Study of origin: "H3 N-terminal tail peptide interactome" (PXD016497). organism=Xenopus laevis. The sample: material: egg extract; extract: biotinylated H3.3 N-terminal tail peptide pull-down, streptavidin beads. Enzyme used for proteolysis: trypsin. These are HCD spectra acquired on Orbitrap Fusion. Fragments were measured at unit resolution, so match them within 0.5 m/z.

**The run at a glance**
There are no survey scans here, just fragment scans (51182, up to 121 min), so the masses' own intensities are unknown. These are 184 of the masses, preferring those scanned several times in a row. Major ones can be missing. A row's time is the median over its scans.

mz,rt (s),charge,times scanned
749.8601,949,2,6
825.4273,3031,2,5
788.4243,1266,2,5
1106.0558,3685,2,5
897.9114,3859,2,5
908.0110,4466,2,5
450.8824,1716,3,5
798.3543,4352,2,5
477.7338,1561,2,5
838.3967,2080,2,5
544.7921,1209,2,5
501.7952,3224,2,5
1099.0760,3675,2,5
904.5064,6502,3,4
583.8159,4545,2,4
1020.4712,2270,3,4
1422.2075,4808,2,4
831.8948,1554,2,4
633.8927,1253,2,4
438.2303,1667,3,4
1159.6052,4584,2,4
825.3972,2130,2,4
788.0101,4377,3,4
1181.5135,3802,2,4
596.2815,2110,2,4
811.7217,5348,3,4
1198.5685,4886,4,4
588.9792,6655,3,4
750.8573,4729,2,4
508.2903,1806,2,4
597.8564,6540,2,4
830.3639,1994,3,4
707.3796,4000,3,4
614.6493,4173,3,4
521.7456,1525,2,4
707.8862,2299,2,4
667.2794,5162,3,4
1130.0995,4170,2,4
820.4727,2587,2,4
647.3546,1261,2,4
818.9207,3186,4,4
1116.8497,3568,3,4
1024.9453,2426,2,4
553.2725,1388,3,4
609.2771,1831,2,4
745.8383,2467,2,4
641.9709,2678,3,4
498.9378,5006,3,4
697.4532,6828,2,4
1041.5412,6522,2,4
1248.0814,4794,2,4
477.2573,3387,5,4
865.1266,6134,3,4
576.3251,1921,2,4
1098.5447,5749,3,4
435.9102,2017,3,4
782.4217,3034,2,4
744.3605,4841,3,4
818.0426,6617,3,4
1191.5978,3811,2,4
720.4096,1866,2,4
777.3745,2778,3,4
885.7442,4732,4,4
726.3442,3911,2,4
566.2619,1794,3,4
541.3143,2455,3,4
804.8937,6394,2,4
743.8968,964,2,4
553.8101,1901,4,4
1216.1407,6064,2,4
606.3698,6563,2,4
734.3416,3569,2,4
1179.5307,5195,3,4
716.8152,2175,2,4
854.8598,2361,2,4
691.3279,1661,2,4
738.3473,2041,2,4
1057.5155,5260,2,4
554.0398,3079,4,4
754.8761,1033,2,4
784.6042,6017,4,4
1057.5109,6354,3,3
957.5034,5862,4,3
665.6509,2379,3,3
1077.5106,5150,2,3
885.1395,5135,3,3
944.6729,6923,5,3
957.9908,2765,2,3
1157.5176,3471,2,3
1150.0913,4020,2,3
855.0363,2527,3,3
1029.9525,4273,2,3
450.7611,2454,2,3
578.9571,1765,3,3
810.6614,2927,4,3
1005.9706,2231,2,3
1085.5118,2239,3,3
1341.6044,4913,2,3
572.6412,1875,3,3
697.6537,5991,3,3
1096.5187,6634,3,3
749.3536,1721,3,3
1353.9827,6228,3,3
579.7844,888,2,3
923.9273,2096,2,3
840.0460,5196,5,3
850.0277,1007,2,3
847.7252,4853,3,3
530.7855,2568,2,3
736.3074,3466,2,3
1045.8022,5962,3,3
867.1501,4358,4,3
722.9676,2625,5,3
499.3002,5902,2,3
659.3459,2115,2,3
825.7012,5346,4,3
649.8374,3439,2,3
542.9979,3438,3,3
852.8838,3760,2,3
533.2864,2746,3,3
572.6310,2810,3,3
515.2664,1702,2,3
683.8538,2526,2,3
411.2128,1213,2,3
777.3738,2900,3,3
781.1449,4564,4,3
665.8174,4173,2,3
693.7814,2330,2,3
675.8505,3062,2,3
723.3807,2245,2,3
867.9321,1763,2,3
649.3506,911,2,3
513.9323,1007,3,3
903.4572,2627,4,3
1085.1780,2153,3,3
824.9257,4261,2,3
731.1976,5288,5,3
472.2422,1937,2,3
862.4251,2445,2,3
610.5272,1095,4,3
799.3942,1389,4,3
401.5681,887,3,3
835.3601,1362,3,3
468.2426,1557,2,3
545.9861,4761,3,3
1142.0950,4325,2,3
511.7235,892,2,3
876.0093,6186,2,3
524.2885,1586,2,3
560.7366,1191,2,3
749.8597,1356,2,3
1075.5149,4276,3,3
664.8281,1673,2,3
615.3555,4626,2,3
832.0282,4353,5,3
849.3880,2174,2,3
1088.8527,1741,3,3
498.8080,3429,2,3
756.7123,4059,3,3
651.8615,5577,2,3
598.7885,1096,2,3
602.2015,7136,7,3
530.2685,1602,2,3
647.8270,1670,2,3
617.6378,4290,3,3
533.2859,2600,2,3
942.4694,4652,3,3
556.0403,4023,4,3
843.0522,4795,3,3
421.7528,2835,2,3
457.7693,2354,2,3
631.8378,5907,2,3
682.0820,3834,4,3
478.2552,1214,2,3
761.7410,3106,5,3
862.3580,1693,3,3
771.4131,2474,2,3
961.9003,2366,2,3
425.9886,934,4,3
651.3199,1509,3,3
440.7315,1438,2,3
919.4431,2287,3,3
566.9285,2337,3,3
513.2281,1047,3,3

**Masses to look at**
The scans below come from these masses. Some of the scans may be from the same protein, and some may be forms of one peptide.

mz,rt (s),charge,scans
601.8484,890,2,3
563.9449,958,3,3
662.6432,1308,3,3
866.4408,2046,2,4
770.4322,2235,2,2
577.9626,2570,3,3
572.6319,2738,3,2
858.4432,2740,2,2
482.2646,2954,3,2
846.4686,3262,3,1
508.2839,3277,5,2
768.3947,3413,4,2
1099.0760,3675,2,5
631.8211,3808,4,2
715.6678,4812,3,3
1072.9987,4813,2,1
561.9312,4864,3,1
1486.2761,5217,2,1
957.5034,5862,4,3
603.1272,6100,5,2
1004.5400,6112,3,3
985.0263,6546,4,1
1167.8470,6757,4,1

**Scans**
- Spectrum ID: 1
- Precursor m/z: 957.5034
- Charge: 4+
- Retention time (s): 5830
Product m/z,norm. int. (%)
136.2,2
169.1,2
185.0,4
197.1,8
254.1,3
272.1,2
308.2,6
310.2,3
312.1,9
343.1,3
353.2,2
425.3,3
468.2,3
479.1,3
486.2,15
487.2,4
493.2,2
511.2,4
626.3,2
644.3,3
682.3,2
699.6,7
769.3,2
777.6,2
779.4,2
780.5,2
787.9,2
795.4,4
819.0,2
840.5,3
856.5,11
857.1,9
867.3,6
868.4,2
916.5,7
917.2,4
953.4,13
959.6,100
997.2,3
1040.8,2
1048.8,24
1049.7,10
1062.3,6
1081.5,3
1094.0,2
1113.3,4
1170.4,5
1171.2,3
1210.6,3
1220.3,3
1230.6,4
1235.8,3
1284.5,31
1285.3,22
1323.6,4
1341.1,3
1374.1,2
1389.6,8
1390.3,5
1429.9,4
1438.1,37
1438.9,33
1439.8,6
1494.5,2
Peak identities:
343.1  b(4)
353.2  y(7)++
511.2  b(6)-H2O
626.3  b(7)-H2O
644.3  b(7)
840.5  b(9)
856.5  y(23)+++
1048.8  y(19)++
1113.3  y(20)++
1170.4  y(21)++
1235.8  y(22)++
1284.5  y(23)++
1389.6  y(25)++
1438.1  y(26)++
1494.5  y(27)++
Suggested sequence: ASPSSVDPVIPPIPMNEPPPGFRDILLREGPEGFAK (very likely, 90%)

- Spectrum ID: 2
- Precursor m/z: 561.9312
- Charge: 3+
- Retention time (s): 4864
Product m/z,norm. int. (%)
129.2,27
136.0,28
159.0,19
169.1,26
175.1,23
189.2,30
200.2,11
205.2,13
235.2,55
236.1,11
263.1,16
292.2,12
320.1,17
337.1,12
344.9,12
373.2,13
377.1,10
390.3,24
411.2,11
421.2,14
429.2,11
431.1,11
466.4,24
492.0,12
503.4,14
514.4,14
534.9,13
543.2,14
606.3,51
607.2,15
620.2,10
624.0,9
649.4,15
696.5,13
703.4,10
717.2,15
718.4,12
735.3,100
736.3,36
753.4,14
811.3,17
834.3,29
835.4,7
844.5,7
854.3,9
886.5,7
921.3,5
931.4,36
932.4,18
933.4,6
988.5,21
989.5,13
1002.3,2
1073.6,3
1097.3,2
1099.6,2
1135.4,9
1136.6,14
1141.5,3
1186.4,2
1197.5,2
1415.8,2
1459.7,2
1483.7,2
Peak identities:
175.1  y(1)
235.2  a(2)
263.1  b(2)
320.1  b(3)
373.2  y(3)-NH3
377.1  b(7)++
390.3  y(3)
421.2  b(4)
466.4  y(8)++ or b(9)-H2O++
606.3  y(5)
607.2  y(5) iso1
717.2  y(6)-H2O
735.3  y(6)
736.3  y(6) iso1
753.4  b(7)
834.3  y(7)
835.4  y(7) iso1
931.4  y(8)
932.4  y(8) iso1
988.5  y(9)
989.5  y(9) iso1
1135.4  y(10)
Suggested sequence: DFGTQFGPVECLNTR (near certain, 99%)

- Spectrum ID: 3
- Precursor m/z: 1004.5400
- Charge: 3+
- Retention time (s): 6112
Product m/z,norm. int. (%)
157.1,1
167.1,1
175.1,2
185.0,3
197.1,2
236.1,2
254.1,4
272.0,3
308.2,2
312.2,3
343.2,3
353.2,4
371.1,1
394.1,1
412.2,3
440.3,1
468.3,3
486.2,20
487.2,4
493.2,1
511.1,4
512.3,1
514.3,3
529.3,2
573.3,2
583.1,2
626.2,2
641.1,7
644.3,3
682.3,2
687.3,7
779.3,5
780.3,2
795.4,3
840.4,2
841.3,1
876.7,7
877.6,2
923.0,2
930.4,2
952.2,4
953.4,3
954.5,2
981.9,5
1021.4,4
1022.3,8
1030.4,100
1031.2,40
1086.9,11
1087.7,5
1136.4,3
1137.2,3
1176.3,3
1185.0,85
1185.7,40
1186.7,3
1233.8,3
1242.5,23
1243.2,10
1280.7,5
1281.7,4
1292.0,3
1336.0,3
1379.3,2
Relative to scan 1, the neutral mass is about 815.39 Da lighter. The peaks in common include that scan's b(4), b(7) and b(9). Moved by the same mass, divided by the ion's charge: that scan's y(19)++ to 641.1 (y(11)++ here), y(23)++ to 876.7 (y(15)++ here), y(26)++ to 1030.4 (y(18)++ here), y(27)++ to 1086.9 (y(19)++ here).
Peak identities:
175.1  y(1)
343.2  b(4)
412.2  b(5)-H2O
486.2  y(8)-H2O++
514.3  y(4)
529.3  b(6)
641.1  y(11)++
644.3  b(7)
840.4  b(9)
841.3  b(9) iso1
876.7  y(15)++
1030.4  y(18)++
1086.9  y(19)++
1136.4  y(20)++
1185.0  y(21)++
1242.5  y(22)++
1280.7  y(11)
1281.7  y(11) iso1
1292.0  y(23)++
Suggested sequence: ASPSSVDPVIPPIPMNEPPPGFRDILLR (very likely, 90%)

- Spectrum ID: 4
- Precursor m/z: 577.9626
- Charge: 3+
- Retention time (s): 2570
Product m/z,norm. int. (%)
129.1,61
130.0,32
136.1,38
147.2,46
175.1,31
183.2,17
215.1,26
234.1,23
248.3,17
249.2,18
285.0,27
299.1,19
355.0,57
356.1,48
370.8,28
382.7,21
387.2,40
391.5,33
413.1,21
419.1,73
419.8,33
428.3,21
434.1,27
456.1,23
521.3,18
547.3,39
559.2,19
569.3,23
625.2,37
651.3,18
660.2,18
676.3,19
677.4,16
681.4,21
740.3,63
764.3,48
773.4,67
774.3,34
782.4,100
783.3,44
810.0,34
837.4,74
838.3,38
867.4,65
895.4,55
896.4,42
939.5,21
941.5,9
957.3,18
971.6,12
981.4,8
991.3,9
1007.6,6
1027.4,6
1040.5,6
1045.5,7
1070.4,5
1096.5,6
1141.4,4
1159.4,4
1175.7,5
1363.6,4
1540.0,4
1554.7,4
Peak identities:
129.1  y(1)-H2O
147.2  y(1)
215.1  a(2)
234.1  y(2)
370.8  y(6)++
382.7  b(8)-H2O++
391.5  b(8)++
419.1  y(7)++
428.3  a(4)
456.1  b(4)
676.3  b(13)++
681.4  b(7)
740.3  y(6)
782.4  b(8)
783.3  b(8) iso1
810.0  y(15)++
837.4  y(7)
838.3  y(7) iso1
895.4  b(9)
Suggested sequence: IEGRPGATLPPM[+15.9949]DFSK (near certain, 99%)

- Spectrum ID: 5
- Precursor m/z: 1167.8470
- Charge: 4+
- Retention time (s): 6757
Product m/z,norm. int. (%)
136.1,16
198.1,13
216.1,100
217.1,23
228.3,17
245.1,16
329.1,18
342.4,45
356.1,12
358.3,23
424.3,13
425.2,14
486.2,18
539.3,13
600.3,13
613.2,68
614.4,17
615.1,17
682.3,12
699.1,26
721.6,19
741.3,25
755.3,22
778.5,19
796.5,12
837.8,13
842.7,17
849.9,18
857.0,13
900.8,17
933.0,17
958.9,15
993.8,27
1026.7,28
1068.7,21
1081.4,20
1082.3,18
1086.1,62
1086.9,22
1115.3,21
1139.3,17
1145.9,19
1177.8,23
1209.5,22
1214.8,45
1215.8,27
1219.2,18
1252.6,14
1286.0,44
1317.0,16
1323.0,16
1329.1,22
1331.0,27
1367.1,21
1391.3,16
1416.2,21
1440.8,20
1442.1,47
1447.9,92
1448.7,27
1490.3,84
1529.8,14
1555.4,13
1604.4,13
Peak identities:
198.1  b(2)-H2O
216.1  b(2)
329.1  b(3)
613.2  y(5)
614.4  y(5) iso1
721.6  y(12)++
741.3  y(6)
778.5  y(13)++
1214.8  y(31)+++
1286.0  y(33)+++
1331.0  y(23)++
1529.8  y(26)++
Suggested sequence: TNIPFLQNVLNNNQFLHGTVDTQFIDENPDLFN[+0.9840]LKPVQNR (long shot, 30%); or TNIPFLQNVLNNNQFLHGTVDTQFIDEN[+0.9840]PDLFNLKPVQNR (long shot, 25%); or TNIPFLQNVLNNNQFLHGTVDTQFIDENPDLFNLKPVQNR as its M+1 isotope (long shot, 15%)

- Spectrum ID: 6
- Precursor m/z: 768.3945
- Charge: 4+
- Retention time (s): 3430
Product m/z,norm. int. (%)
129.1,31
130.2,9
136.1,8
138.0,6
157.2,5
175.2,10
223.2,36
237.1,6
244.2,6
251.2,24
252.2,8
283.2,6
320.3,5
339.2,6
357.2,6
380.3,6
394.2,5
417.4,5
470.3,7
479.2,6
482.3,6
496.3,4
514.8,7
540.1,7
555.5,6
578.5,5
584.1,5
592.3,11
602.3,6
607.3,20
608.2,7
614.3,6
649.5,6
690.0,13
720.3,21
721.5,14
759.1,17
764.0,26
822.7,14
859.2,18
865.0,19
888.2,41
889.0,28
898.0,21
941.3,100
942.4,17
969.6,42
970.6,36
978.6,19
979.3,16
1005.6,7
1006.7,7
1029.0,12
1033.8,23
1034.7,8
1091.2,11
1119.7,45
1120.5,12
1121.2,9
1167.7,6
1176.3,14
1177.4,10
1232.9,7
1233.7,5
Peak identities:
136.1  imm Y
157.2  y(1)-H2O
175.2  y(1)
223.2  a(2)
251.2  b(2)
380.3  b(3)
417.4  b(7)++
479.2  b(4)
578.5  y(9)++
592.3  y(5)
607.3  b(5)
608.2  b(5) iso1
720.3  b(6)
764.0  precursor-H2O++++
865.0  y(22)+++
888.2  y(15)++
898.0  y(23)+++
969.6  y(16)++
978.6  y(25)+++
1005.6  b(9)
1033.8  y(17)++
1091.2  y(18)++
1119.7  y(19)++
1176.3  y(20)++
1232.9  y(21)++
Suggested sequence: HIEVQILGDKYGNVVHLYERDCSVQR (near certain, 99%)

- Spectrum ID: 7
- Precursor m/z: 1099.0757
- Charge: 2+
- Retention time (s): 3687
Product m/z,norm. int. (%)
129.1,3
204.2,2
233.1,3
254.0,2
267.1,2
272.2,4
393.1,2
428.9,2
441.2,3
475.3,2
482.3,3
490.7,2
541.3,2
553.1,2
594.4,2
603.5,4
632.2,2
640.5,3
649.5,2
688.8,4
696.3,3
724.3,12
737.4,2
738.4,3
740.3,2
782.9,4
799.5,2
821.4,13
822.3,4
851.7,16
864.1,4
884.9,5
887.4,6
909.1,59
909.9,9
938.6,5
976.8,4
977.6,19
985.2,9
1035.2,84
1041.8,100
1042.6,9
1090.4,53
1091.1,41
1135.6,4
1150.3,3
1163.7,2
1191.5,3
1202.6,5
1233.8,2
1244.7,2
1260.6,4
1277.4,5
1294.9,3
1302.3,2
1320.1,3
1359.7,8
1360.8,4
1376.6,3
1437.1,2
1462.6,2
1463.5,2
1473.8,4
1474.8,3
Peak identities:
129.1  y(1)-H2O
482.3  b(4)
696.3  a(6)
724.3  y(6) or b(6)
821.4  y(7)
822.3  y(7) iso1
851.7  b(16)++
909.1  b(17)++
985.2  y(18)++
1035.2  y(9)
1041.8  y(19)++
1090.4  precursor-H2O++
1163.7  y(11)
1260.6  y(12)
1359.7  b(13)-NH3
1360.8  b(13)-NH3 iso1
1376.6  b(13)
Suggested sequence: DLPRIEGRPGATLPPMDFSK (near certain, 99%)

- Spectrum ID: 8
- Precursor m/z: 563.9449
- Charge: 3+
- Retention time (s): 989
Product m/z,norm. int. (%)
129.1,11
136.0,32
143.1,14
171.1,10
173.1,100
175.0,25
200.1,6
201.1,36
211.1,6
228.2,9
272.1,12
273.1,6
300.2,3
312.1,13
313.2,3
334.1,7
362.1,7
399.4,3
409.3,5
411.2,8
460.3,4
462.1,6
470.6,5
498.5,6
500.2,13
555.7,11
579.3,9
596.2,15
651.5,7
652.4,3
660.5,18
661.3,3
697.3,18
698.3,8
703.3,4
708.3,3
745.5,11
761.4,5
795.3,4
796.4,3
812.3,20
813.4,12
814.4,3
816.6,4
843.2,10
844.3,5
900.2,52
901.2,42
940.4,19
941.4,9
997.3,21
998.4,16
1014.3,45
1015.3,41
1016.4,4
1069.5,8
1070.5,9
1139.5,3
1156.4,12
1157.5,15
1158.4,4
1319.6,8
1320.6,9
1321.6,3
Peak identities:
136.0  imm Y
173.1  a(2)
175.0  y(1)
201.1  b(2)
272.1  b(3)
312.1  y(2)
411.2  y(3)
470.6  y(8)++
596.2  y(5)
660.5  y(11)++
697.3  y(6)
698.3  y(6) iso1
745.5  y(13)++
812.3  y(7)
813.4  y(7) iso1
940.4  y(8)
941.4  y(8) iso1
1069.5  y(9)
1139.5  y(10)-NH3
1156.4  y(10)
1319.6  y(11)
Suggested sequence: TVAVYSEQDTGQVHR (near certain, 99%)

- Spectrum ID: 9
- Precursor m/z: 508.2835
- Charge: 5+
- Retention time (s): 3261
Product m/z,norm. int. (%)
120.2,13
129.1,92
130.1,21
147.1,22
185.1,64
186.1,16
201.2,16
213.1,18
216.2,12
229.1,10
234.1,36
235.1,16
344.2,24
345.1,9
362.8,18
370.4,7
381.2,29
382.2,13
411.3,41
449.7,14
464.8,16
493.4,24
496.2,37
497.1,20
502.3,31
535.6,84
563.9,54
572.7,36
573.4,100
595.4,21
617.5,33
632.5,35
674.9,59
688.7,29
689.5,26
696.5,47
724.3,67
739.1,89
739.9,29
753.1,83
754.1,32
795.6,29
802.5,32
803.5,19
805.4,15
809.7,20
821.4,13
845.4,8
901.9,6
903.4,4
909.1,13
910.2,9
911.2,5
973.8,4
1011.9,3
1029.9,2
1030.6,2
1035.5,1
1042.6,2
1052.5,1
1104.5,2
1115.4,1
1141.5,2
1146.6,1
Peak identities:
120.2  imm F
129.1  y(1)-H2O
147.1  y(1)
185.1  a(2)
213.1  b(2)
216.2  y(2)-H2O
229.1  b(4)++
234.1  y(2)
362.8  y(6)++
381.2  y(3)
411.3  y(7)++
496.2  y(4)
535.6  b(15)+++
572.7  y(16)+++
724.3  y(6)
805.4  b(7)-NH3
821.4  y(7)
1035.5  y(9)
1104.5  b(10)-NH3
Suggested sequence: VLKDLPRIEGRPGATLPPMDFSK (near certain, 99%)

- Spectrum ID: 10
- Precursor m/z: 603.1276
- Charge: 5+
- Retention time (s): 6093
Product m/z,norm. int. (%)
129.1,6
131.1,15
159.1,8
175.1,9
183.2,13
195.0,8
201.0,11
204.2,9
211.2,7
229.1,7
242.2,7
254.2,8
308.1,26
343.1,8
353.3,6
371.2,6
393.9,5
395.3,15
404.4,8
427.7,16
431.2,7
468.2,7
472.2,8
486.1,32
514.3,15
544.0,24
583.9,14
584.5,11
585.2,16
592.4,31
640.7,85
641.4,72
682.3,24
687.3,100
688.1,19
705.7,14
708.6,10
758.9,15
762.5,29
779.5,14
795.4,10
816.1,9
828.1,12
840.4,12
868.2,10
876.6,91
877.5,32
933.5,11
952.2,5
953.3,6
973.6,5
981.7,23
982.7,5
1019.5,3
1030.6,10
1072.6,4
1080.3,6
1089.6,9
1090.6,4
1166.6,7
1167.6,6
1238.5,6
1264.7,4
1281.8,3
Same neutral mass as scan 3, at another charge and at about the same time. Shared peaks include scan 3's b(4), b(9), y(1), y(4), y(11)++ and y(15)++.
Peak identities:
131.1  a(2)
159.1  b(2)
175.1  y(1)
343.1  b(4)
514.3  y(4)
544.0  y(9)++
592.4  y(10)++
640.7  y(11)++
687.3  y(18)+++
705.7  y(12)++
762.5  y(13)++
828.1  y(14)++
840.4  b(9)
876.6  y(15)++
953.3  b(10)
981.7  y(17)++
1166.6  y(10)-NH3
Suggested sequence: ASPSSVDPVIPPIPMNEPPPGFRDILLR (near certain, 99%)

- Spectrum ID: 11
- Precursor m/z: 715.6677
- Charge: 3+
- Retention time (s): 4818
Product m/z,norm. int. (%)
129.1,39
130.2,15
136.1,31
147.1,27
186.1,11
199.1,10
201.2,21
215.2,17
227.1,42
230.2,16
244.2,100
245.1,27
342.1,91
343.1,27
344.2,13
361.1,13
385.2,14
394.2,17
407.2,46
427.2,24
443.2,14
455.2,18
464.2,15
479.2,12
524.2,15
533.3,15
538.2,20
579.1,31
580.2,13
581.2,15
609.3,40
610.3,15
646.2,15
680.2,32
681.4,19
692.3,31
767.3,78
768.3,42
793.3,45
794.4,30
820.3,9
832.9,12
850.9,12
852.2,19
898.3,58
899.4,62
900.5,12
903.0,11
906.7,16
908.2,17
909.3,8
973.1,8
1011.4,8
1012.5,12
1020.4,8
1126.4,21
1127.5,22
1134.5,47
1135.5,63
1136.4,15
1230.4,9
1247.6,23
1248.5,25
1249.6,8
Peak identities:
129.1  y(1)-H2O
136.1  imm Y
147.1  y(1)
186.1  b(2)
227.1  y(2)-NH3
244.2  y(2)
407.2  y(3)
464.2  b(4)
538.2  y(4)
579.1  b(5)
580.2  b(5) iso1
609.3  y(5)
610.3  y(5) iso1
680.2  y(6)
692.3  b(6)
767.3  y(7)
768.3  y(7) iso1
793.3  b(7)
794.4  b(7) iso1
898.3  y(8)
899.4  y(16)++
1011.4  y(9)
1126.4  y(10)
1134.5  b(10)
1247.6  b(11)
Suggested sequence: GKYDDITPEDIMSAAMYPK (near certain, 99%)

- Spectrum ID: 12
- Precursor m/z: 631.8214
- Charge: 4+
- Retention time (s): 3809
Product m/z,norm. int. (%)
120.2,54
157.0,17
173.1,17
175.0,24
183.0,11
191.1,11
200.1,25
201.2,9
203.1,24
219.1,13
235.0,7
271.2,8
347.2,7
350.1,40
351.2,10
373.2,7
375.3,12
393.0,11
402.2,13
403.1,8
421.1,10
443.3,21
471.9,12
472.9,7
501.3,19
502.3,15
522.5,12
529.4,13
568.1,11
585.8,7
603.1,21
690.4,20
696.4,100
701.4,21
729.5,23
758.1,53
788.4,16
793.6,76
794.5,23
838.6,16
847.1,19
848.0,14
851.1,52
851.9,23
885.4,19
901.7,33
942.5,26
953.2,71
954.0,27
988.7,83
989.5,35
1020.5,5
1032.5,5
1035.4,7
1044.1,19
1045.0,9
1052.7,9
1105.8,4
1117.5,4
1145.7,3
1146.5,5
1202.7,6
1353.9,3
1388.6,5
Peak identities:
120.2  imm F
175.0  a(2)
203.1  b(2)
350.1  b(3)
351.2  b(3) iso1
402.2  y(3)
421.1  b(4)
443.3  y(8)++
471.9  y(9)++
501.3  y(4)
529.4  y(15)+++
701.4  y(6)
729.5  y(13)++
758.1  y(14)++
788.4  y(7)
793.6  y(15)++
851.1  y(16)++
885.4  y(8)
901.7  y(17)++
942.5  y(9)
953.2  y(18)++
988.7  y(19)++
1052.7  y(20)++
1202.7  y(11)
Suggested sequence: SDFAQACTDAGVRFIGPSAEVVRK (near certain, 99%)

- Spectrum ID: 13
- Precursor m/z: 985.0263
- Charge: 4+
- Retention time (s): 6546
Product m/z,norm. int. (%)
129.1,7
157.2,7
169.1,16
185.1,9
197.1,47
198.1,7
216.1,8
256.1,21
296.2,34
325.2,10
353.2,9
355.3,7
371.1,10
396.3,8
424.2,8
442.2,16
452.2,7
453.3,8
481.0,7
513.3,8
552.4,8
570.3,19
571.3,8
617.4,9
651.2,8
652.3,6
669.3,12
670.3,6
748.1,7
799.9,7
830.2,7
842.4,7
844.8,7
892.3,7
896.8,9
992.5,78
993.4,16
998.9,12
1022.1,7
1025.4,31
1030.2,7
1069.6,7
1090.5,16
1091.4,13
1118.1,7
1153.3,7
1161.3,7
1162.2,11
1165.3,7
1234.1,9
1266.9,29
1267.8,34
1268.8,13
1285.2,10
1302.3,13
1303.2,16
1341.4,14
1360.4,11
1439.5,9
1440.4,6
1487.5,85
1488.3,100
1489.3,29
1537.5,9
Peak identities:
129.1  y(1)-H2O
157.2  a(2)
185.1  b(2)
256.1  b(3)
355.3  b(4)
424.2  b(5)-H2O
442.2  b(5)
513.3  b(6)
552.4  b(7)-H2O
570.3  b(7)
571.3  b(7) iso1
617.4  y(5)
669.3  b(8)
670.3  b(8) iso1
844.8  y(22)+++
1090.5  y(30)+++ or a(13)
1118.1  y(19)++
1266.9  y(22)++
1302.3  y(23)++
1487.5  y(27)++
Suggested sequence: AIAVSAGVPVVPGTDAPISCLTEAKEFSNKYGFPIIFK (very likely, 90%)

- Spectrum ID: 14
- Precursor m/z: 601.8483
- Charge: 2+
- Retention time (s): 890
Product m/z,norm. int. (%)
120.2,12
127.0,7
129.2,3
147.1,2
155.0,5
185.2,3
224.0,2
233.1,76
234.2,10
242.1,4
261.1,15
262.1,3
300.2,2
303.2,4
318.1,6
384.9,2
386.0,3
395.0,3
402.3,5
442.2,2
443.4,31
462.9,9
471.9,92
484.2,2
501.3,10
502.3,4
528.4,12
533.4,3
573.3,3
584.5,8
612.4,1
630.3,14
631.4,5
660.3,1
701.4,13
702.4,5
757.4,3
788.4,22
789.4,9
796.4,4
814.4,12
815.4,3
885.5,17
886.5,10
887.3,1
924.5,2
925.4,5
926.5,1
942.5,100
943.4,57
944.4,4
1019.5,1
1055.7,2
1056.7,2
Against scan 12, this peptide measures about 1321.57 Da lighter. The peaks in common include scan 12's y(3), y(4), y(6), y(7), y(8), y(8)++, y(9) and y(9)++.
Peak identities:
147.1  y(1)
233.1  a(2)
261.1  b(2)
300.2  b(3)-H2O
303.2  y(2)
318.1  b(3)
402.3  y(3)
443.4  y(8)++
462.9  y(9)-H2O++
471.9  y(9)++
501.3  y(4)
528.4  y(10)++
573.3  b(6)
612.4  y(5)-H2O
630.3  y(5)
631.4  y(5) iso1
701.4  y(6)
788.4  y(7)
789.4  y(7) iso1
885.5  y(8)
886.5  y(8) iso1
924.5  y(9)-H2O
925.4  y(9)-NH3
926.5  y(9)-NH3 iso1
942.5  y(9)
943.4  y(9) iso1
1055.7  y(10)
Suggested sequence: FIGPSAEVVRK (near certain, 99%)

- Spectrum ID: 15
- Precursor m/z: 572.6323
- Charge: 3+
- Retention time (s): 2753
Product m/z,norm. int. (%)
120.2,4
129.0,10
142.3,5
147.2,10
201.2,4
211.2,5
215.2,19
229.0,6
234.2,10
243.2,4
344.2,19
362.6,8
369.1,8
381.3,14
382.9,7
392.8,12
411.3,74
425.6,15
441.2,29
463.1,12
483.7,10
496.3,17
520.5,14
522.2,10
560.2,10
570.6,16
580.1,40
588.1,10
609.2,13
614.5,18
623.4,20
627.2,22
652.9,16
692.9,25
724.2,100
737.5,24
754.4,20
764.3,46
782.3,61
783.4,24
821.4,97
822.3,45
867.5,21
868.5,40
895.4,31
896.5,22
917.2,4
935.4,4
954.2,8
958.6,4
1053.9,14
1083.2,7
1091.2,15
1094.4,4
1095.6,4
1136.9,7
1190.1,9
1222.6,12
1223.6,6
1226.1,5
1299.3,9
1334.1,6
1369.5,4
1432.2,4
Against scan 4, this peptide measures about 15.99 Da lighter. The peaks in common include scan 4's b(8), b(9), y(1) and y(2). Shifted by that mass, divided by the ion's charge: scan 4's y(6) to 724.2, y(6)++ to 362.6, y(7) to 821.4, y(7)++ to 411.3.
Peak identities:
120.2  imm F
129.0  y(1)-H2O
147.2  y(1)
215.2  a(2)
229.0  b(4)++
234.2  y(2)
243.2  b(2)
362.6  y(6)++
381.3  y(3)
382.9  b(8)-H2O++
411.3  y(7)++
496.3  y(4)
609.2  y(5)-H2O
627.2  y(5)
724.2  y(6)
737.5  y(14)++
782.3  b(8)
783.4  b(8) iso1
821.4  y(7)
822.3  y(7) iso1
895.4  b(9)
896.5  b(9) iso1
Suggested sequence: IEGRPGATLPPMDFSK (near certain, 99%)

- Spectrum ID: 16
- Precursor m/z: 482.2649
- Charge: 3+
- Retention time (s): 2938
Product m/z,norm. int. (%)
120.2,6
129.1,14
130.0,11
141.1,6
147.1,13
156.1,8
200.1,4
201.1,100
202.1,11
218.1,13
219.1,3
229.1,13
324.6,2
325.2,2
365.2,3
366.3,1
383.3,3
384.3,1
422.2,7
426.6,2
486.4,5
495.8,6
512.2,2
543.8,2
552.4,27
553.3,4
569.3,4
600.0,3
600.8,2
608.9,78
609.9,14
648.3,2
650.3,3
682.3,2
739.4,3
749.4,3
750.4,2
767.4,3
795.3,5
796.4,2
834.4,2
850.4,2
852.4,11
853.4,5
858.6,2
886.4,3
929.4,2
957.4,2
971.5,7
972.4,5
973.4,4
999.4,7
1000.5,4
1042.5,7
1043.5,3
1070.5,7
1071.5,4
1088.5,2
Peak identities:
120.2  imm F
129.1  y(1)-H2O
147.1  y(1)
200.1  y(2)-H2O
201.1  a(2)
218.1  y(2)
229.1  b(2)
365.2  y(3)
422.2  y(4)
495.8  y(9)++
552.4  y(10)++
608.9  y(11)++
648.3  y(6)
834.4  y(8)
Suggested sequence: DILLREGPEGFAK (near certain, 99%)

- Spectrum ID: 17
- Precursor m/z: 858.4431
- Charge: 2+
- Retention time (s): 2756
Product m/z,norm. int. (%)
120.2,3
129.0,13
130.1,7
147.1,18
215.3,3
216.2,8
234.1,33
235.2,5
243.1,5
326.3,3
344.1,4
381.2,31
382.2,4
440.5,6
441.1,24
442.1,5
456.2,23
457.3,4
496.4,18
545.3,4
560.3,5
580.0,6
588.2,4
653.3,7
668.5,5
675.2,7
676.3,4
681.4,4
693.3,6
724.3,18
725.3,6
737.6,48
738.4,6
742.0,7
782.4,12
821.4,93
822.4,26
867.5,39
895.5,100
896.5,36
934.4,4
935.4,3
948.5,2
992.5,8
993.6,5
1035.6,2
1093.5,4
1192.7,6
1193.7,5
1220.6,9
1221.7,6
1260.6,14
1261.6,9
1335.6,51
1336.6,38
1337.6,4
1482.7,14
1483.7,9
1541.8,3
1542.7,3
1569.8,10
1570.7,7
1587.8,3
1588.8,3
The same neutral mass as scan 15, in a different charge state and at about the same time. Shared peaks include that scan's b(9), y(1), y(2), y(3), y(4), y(6), y(7) and y(14)++.
Peak identities:
120.2  imm F
129.0  y(1)-H2O
147.1  y(1)
216.2  y(2)-H2O
234.1  y(2)
243.1  b(2)
381.2  y(3)
382.2  y(3) iso1
456.2  b(4)
457.3  b(4) iso1
496.4  y(4)
653.3  a(7)
681.4  b(7)
724.3  y(6)
725.3  y(6) iso1
737.6  y(14)++
782.4  b(8)
821.4  y(7)
822.4  y(7) iso1
867.5  a(9)
895.5  b(9)
896.5  b(9) iso1
934.4  y(8)
935.4  y(8) iso1
992.5  b(10)
993.6  b(10) iso1
1035.6  y(9)
1192.7  a(12)
1220.6  b(12)
1221.7  b(12) iso1
1260.6  y(12)
1261.6  y(12) iso1
1335.6  b(13)
1336.6  b(13) iso1
1482.7  b(14)
1483.7  b(14) iso1
1541.8  a(15)
1569.8  b(15)
1570.7  b(15) iso1
Suggested sequence: IEGRPGATLPPMDFSK (near certain, 99%)

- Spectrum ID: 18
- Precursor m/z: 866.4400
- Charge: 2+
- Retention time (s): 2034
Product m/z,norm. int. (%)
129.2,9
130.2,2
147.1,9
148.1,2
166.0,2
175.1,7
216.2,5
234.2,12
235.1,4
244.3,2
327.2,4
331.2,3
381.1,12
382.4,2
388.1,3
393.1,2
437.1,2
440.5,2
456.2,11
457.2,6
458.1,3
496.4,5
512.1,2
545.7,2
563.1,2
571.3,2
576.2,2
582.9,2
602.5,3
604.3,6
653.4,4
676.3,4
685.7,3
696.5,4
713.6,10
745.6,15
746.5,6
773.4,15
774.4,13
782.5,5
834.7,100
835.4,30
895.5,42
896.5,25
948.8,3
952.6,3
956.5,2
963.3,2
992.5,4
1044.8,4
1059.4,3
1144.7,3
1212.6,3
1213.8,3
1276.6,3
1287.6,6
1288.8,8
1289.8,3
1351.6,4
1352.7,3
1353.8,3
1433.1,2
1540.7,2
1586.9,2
The same neutral mass as scan 4, at another charge, but 9 min earlier. Shared peaks include that scan's b(4), b(8), b(9), y(1) and y(2).
Peak identities:
129.2  y(1)-H2O
147.1  y(1)
216.2  y(2)-H2O
234.2  y(2)
381.1  y(3)
456.2  b(4)
653.4  a(7)
745.6  y(14)++
782.5  b(8)
895.5  b(9)
896.5  b(9) iso1
992.5  b(10)
1276.6  y(12)
1351.6  b(13)
1352.7  b(13) iso1
Suggested sequence: IEGRPGATLPPM[+15.9949]DFSK (near certain, 99%)

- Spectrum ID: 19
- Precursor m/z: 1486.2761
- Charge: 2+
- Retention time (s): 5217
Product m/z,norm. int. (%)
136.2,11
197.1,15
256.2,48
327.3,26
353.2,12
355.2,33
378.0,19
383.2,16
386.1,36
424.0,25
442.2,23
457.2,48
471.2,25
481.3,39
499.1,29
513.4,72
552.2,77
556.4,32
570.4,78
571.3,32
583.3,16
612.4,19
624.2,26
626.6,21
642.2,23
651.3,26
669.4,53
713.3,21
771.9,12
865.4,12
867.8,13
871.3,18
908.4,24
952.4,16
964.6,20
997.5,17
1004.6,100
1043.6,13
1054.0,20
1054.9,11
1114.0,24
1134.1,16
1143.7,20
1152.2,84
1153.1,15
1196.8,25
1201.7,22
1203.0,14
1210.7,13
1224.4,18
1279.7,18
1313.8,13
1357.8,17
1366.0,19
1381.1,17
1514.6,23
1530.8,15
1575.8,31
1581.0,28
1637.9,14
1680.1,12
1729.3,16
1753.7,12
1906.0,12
Relative to scan 13, this peptide measures about 965.54 Da lighter. The peaks in common include scan 13's b(3), b(4), b(5), b(6), b(7) and b(8). Shifted by that mass, divided by the ion's charge: scan 13's y(27)++ to 1004.6 (y(19)++ here).
Peak identities:
256.2  b(3)
327.3  a(4)
355.2  b(4)
442.2  b(5)
513.4  b(6)
552.2  b(7)-H2O
570.4  b(7)
571.3  b(7) iso1
624.2  y(5)
651.3  b(8)-H2O
669.4  b(8)
865.4  b(10)
952.4  y(8)
964.6  b(11)
1004.6  y(19)++
1043.6  b(12)-H2O
1054.0  y(20)++
1152.2  y(22)++
1201.7  b(14)-H2O
1637.9  y(15)
Suggested sequence: AIAVSAGVPVVPGTDAPISCLTEAKEFSNK (very likely, 90%)

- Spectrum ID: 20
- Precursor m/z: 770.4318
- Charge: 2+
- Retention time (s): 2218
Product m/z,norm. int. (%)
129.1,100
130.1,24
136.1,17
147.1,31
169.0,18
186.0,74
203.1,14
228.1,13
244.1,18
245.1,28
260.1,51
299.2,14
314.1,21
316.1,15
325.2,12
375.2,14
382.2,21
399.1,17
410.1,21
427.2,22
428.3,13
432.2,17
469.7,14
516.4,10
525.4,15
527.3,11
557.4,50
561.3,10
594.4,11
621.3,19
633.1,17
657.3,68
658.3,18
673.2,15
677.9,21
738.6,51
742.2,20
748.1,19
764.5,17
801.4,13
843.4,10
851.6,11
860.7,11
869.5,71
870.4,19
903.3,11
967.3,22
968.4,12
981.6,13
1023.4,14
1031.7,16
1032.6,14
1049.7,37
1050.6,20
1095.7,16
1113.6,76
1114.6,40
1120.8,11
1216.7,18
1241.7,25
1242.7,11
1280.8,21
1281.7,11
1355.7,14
Peak identities:
129.1  y(1)-H2O
147.1  y(1)
169.0  b(2)-NH3
186.0  b(2)
260.1  y(2)
299.2  b(3)
375.2  y(3)
399.1  a(5)
410.1  b(5)-NH3
427.2  b(5)
557.4  y(10)++
621.3  y(12)++
677.9  y(13)++
869.5  y(8)
870.4  y(8) iso1
1113.6  y(10)
1114.6  y(10) iso1
1241.7  y(12)
1242.7  y(12) iso1
1280.8  b(13)
1281.7  b(13) iso1
Suggested sequence: GQIGAPM[+15.9949]PGKVIDIK (near certain, 99%)

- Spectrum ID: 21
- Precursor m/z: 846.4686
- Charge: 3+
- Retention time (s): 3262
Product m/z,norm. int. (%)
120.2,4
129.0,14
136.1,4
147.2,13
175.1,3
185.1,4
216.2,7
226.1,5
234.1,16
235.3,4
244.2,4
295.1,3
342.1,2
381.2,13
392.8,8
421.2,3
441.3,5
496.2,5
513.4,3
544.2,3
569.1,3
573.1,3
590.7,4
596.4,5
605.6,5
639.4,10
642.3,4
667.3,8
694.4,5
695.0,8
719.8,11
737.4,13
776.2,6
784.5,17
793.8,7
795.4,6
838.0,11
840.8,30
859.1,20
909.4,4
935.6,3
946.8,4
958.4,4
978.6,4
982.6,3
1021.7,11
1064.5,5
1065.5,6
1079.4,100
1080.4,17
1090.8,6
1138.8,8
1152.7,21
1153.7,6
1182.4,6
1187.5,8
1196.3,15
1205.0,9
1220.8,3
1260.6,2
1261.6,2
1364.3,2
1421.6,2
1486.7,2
The same neutral mass as scan 9, at another charge and at about the same time. The peaks in common include scan 9's y(1), y(2), y(3) and y(4).
Peak identities:
120.2  imm F
129.0  y(1)-H2O
147.2  y(1)
185.1  a(2)
216.2  y(2)-H2O
234.1  y(2)
381.2  y(3)
496.2  y(4)
639.4  b(11)++
695.0  y(19)+++
719.8  b(20)+++
737.4  y(14)++
840.8  precursor-H2O+++
859.1  b(16)++
935.6  b(8)
1021.7  b(19)++
1064.5  b(9)
1079.4  b(20)++
1152.7  b(21)++
1196.3  b(22)++
1260.6  y(12)
1261.6  y(12) iso1
Suggested sequence: VLKDLPRIEGRPGATLPPMDFSK (very likely, 90%)

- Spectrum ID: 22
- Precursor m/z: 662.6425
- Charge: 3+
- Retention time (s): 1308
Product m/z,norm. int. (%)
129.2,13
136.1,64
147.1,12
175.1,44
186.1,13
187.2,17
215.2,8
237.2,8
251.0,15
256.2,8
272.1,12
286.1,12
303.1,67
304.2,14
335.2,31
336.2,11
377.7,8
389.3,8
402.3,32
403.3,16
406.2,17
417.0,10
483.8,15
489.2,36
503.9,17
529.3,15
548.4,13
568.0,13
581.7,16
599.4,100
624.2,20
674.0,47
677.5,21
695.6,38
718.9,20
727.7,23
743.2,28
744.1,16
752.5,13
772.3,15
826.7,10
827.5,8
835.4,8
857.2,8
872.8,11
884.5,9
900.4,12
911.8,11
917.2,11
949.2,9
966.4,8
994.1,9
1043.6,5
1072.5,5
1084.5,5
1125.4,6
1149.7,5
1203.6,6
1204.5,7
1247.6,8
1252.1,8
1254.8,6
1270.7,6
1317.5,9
Peak identities:
136.1  imm Y
175.1  y(1)
286.1  y(2)-NH3
303.1  y(2)
335.2  b(3)
402.3  y(3)
489.2  y(4)
529.3  b(9)-H2O++ or b(13)+++
674.0  b(11)++
727.7  y(11)++
826.7  y(13)++
911.8  y(15)++
Suggested sequence: YGNVVHLYERDC[+47.9847]SVQR (likely, 80%)

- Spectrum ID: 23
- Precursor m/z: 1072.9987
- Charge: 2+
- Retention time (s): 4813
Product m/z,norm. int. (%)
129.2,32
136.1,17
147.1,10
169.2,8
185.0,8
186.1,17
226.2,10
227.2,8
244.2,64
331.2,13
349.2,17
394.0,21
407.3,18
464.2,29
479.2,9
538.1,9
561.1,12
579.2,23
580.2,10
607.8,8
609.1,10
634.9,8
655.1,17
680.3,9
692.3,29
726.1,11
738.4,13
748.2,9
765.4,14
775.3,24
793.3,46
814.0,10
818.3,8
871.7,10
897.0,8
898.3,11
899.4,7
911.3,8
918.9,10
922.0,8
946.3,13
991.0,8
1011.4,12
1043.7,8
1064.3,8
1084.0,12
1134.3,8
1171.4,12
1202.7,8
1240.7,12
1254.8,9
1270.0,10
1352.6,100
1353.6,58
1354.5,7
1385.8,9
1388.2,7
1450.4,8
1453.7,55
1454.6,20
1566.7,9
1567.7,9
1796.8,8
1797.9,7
Same neutral mass as scan 11, at another charge and at about the same time. The peaks in common include scan 11's b(7), y(1), y(2), y(3), y(4), y(6), y(8) and y(9).
Peak identities:
129.2  y(1)-H2O
136.1  imm Y
147.1  y(1)
169.2  b(2)-NH3
186.1  b(2)
226.2  y(2)-H2O
244.2  y(2)
331.2  b(3)-H2O
349.2  b(3)
407.3  y(3)
464.2  b(4)
538.1  y(4)
561.1  b(5)-H2O
579.2  b(5)
580.2  b(5) iso1
680.3  y(6)
692.3  b(6)
765.4  a(7)
775.3  b(7)-H2O
793.3  b(7)
898.3  y(8)
899.4  y(8) iso1
1011.4  y(9)
1064.3  precursor-H2O++
1352.6  y(12)
1353.6  y(12) iso1
1453.7  y(13)
1454.6  y(13) iso1
1566.7  y(14)
1567.7  y(14) iso1
1796.8  y(16)
1797.9  y(16) iso1
Suggested sequence: GKYDDITPEDIMSAAMYPK (near certain, 99%)

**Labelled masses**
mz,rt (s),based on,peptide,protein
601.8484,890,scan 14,FIGPSAEVVRK,a variant or close relative of Pyruvate carboxylase (A0A1L8GCZ4)
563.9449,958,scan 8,TVAVYSEQDTGQVHR,a variant or close relative of Pyruvate carboxylase (A0A1L8GCZ4)
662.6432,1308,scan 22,YGNVVHLYERDC[+47.9847]SVQR (uncertain),"a variant or close relative of Pyruvate carboxylase (A0A1L8GCZ4), if the peptide is right"
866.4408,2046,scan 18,IEGRPGATLPPM[+15.9949]DFSK,a variant or close relative of Pyruvate carboxylase (A0A1L8GCZ4)
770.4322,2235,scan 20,GQIGAPM[+15.9949]PGKVIDIK,a variant or close relative of Pyruvate carboxylase (A0A1L8GCZ4)
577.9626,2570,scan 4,IEGRPGATLPPM[+15.9949]DFSK,a variant or close relative of Pyruvate carboxylase (A0A1L8GCZ4)
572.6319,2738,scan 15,IEGRPGATLPPMDFSK,a variant or close relative of Pyruvate carboxylase (A0A1L8GCZ4)
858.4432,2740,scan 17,IEGRPGATLPPMDFSK,a variant or close relative of Pyruvate carboxylase (A0A1L8GCZ4)
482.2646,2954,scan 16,DILLREGPEGFAK,a variant or close relative of Pyruvate carboxylase (A0A1L8GCZ4)
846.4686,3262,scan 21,VLKDLPRIEGRPGATLPPMDFSK,a variant or close relative of Pyruvate carboxylase (A0A1L8GCZ4)
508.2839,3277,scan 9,VLKDLPRIEGRPGATLPPMDFSK,a variant or close relative of Pyruvate carboxylase (A0A1L8GCZ4)
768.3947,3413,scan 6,HIEVQILGDKYGNVVHLYERDCSVQR,a variant or close relative of Pyruvate carboxylase (A0A1L8GCZ4)
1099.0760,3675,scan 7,DLPRIEGRPGATLPPMDFSK,a variant or close relative of Pyruvate carboxylase (A0A1L8GCZ4)
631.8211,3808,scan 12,SDFAQACTDAGVRFIGPSAEVVRK,a variant or close relative of Pyruvate carboxylase (A0A1L8GCZ4)
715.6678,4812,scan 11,GKYDDITPEDIMSAAMYPK,a variant or close relative of Pyruvate carboxylase (A0A1L8GCZ4)
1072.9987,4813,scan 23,GKYDDITPEDIMSAAMYPK,a variant or close relative of Pyruvate carboxylase (A0A1L8GCZ4)
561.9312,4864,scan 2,DFGTQFGPVECLNTR,a variant or close relative of Pyruvate carboxylase (A0A1L8GCZ4)
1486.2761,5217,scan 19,AIAVSAGVPVVPGTDAPISCLTEAKEFSNK,a variant or close relative of Pyruvate carboxylase (A0A1L8GCZ4)
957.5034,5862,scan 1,ASPSSVDPVIPPIPMNEPPPGFRDILLREGPEGFAK,a variant or close relative of Pyruvate carboxylase (A0A1L8GCZ4)
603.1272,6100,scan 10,ASPSSVDPVIPPIPMNEPPPGFRDILLR,a variant or close relative of Pyruvate carboxylase (A0A1L8GCZ4)
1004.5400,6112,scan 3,ASPSSVDPVIPPIPMNEPPPGFRDILLR,a variant or close relative of Pyruvate carboxylase (A0A1L8GCZ4)
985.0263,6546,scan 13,AIAVSAGVPVVPGTDAPISCLTEAKEFSNKYGFPIIFK,a variant or close relative of Pyruvate carboxylase (A0A1L8GCZ4)
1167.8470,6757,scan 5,TNIPFLQNVLNNNQFLHGTVDTQFIDENPDLFN[+0.9840]LKPVQNR (only a guess),"a variant or close relative of Pyruvate carboxylase (A0A1L8GCZ4), if the peptide is right"

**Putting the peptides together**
- Scans 1, 2, 3, 4, 6, 7, 8, 9, 10, 11, 12, 13, 14, 15, 16, 17, 18, 19, 20, 21 and 23: 15 peptides of Pyruvate carboxylase (LOC108715122, A0A1L8GCZ4) or of its close relatives. Scans 5 and 22 may belong here too.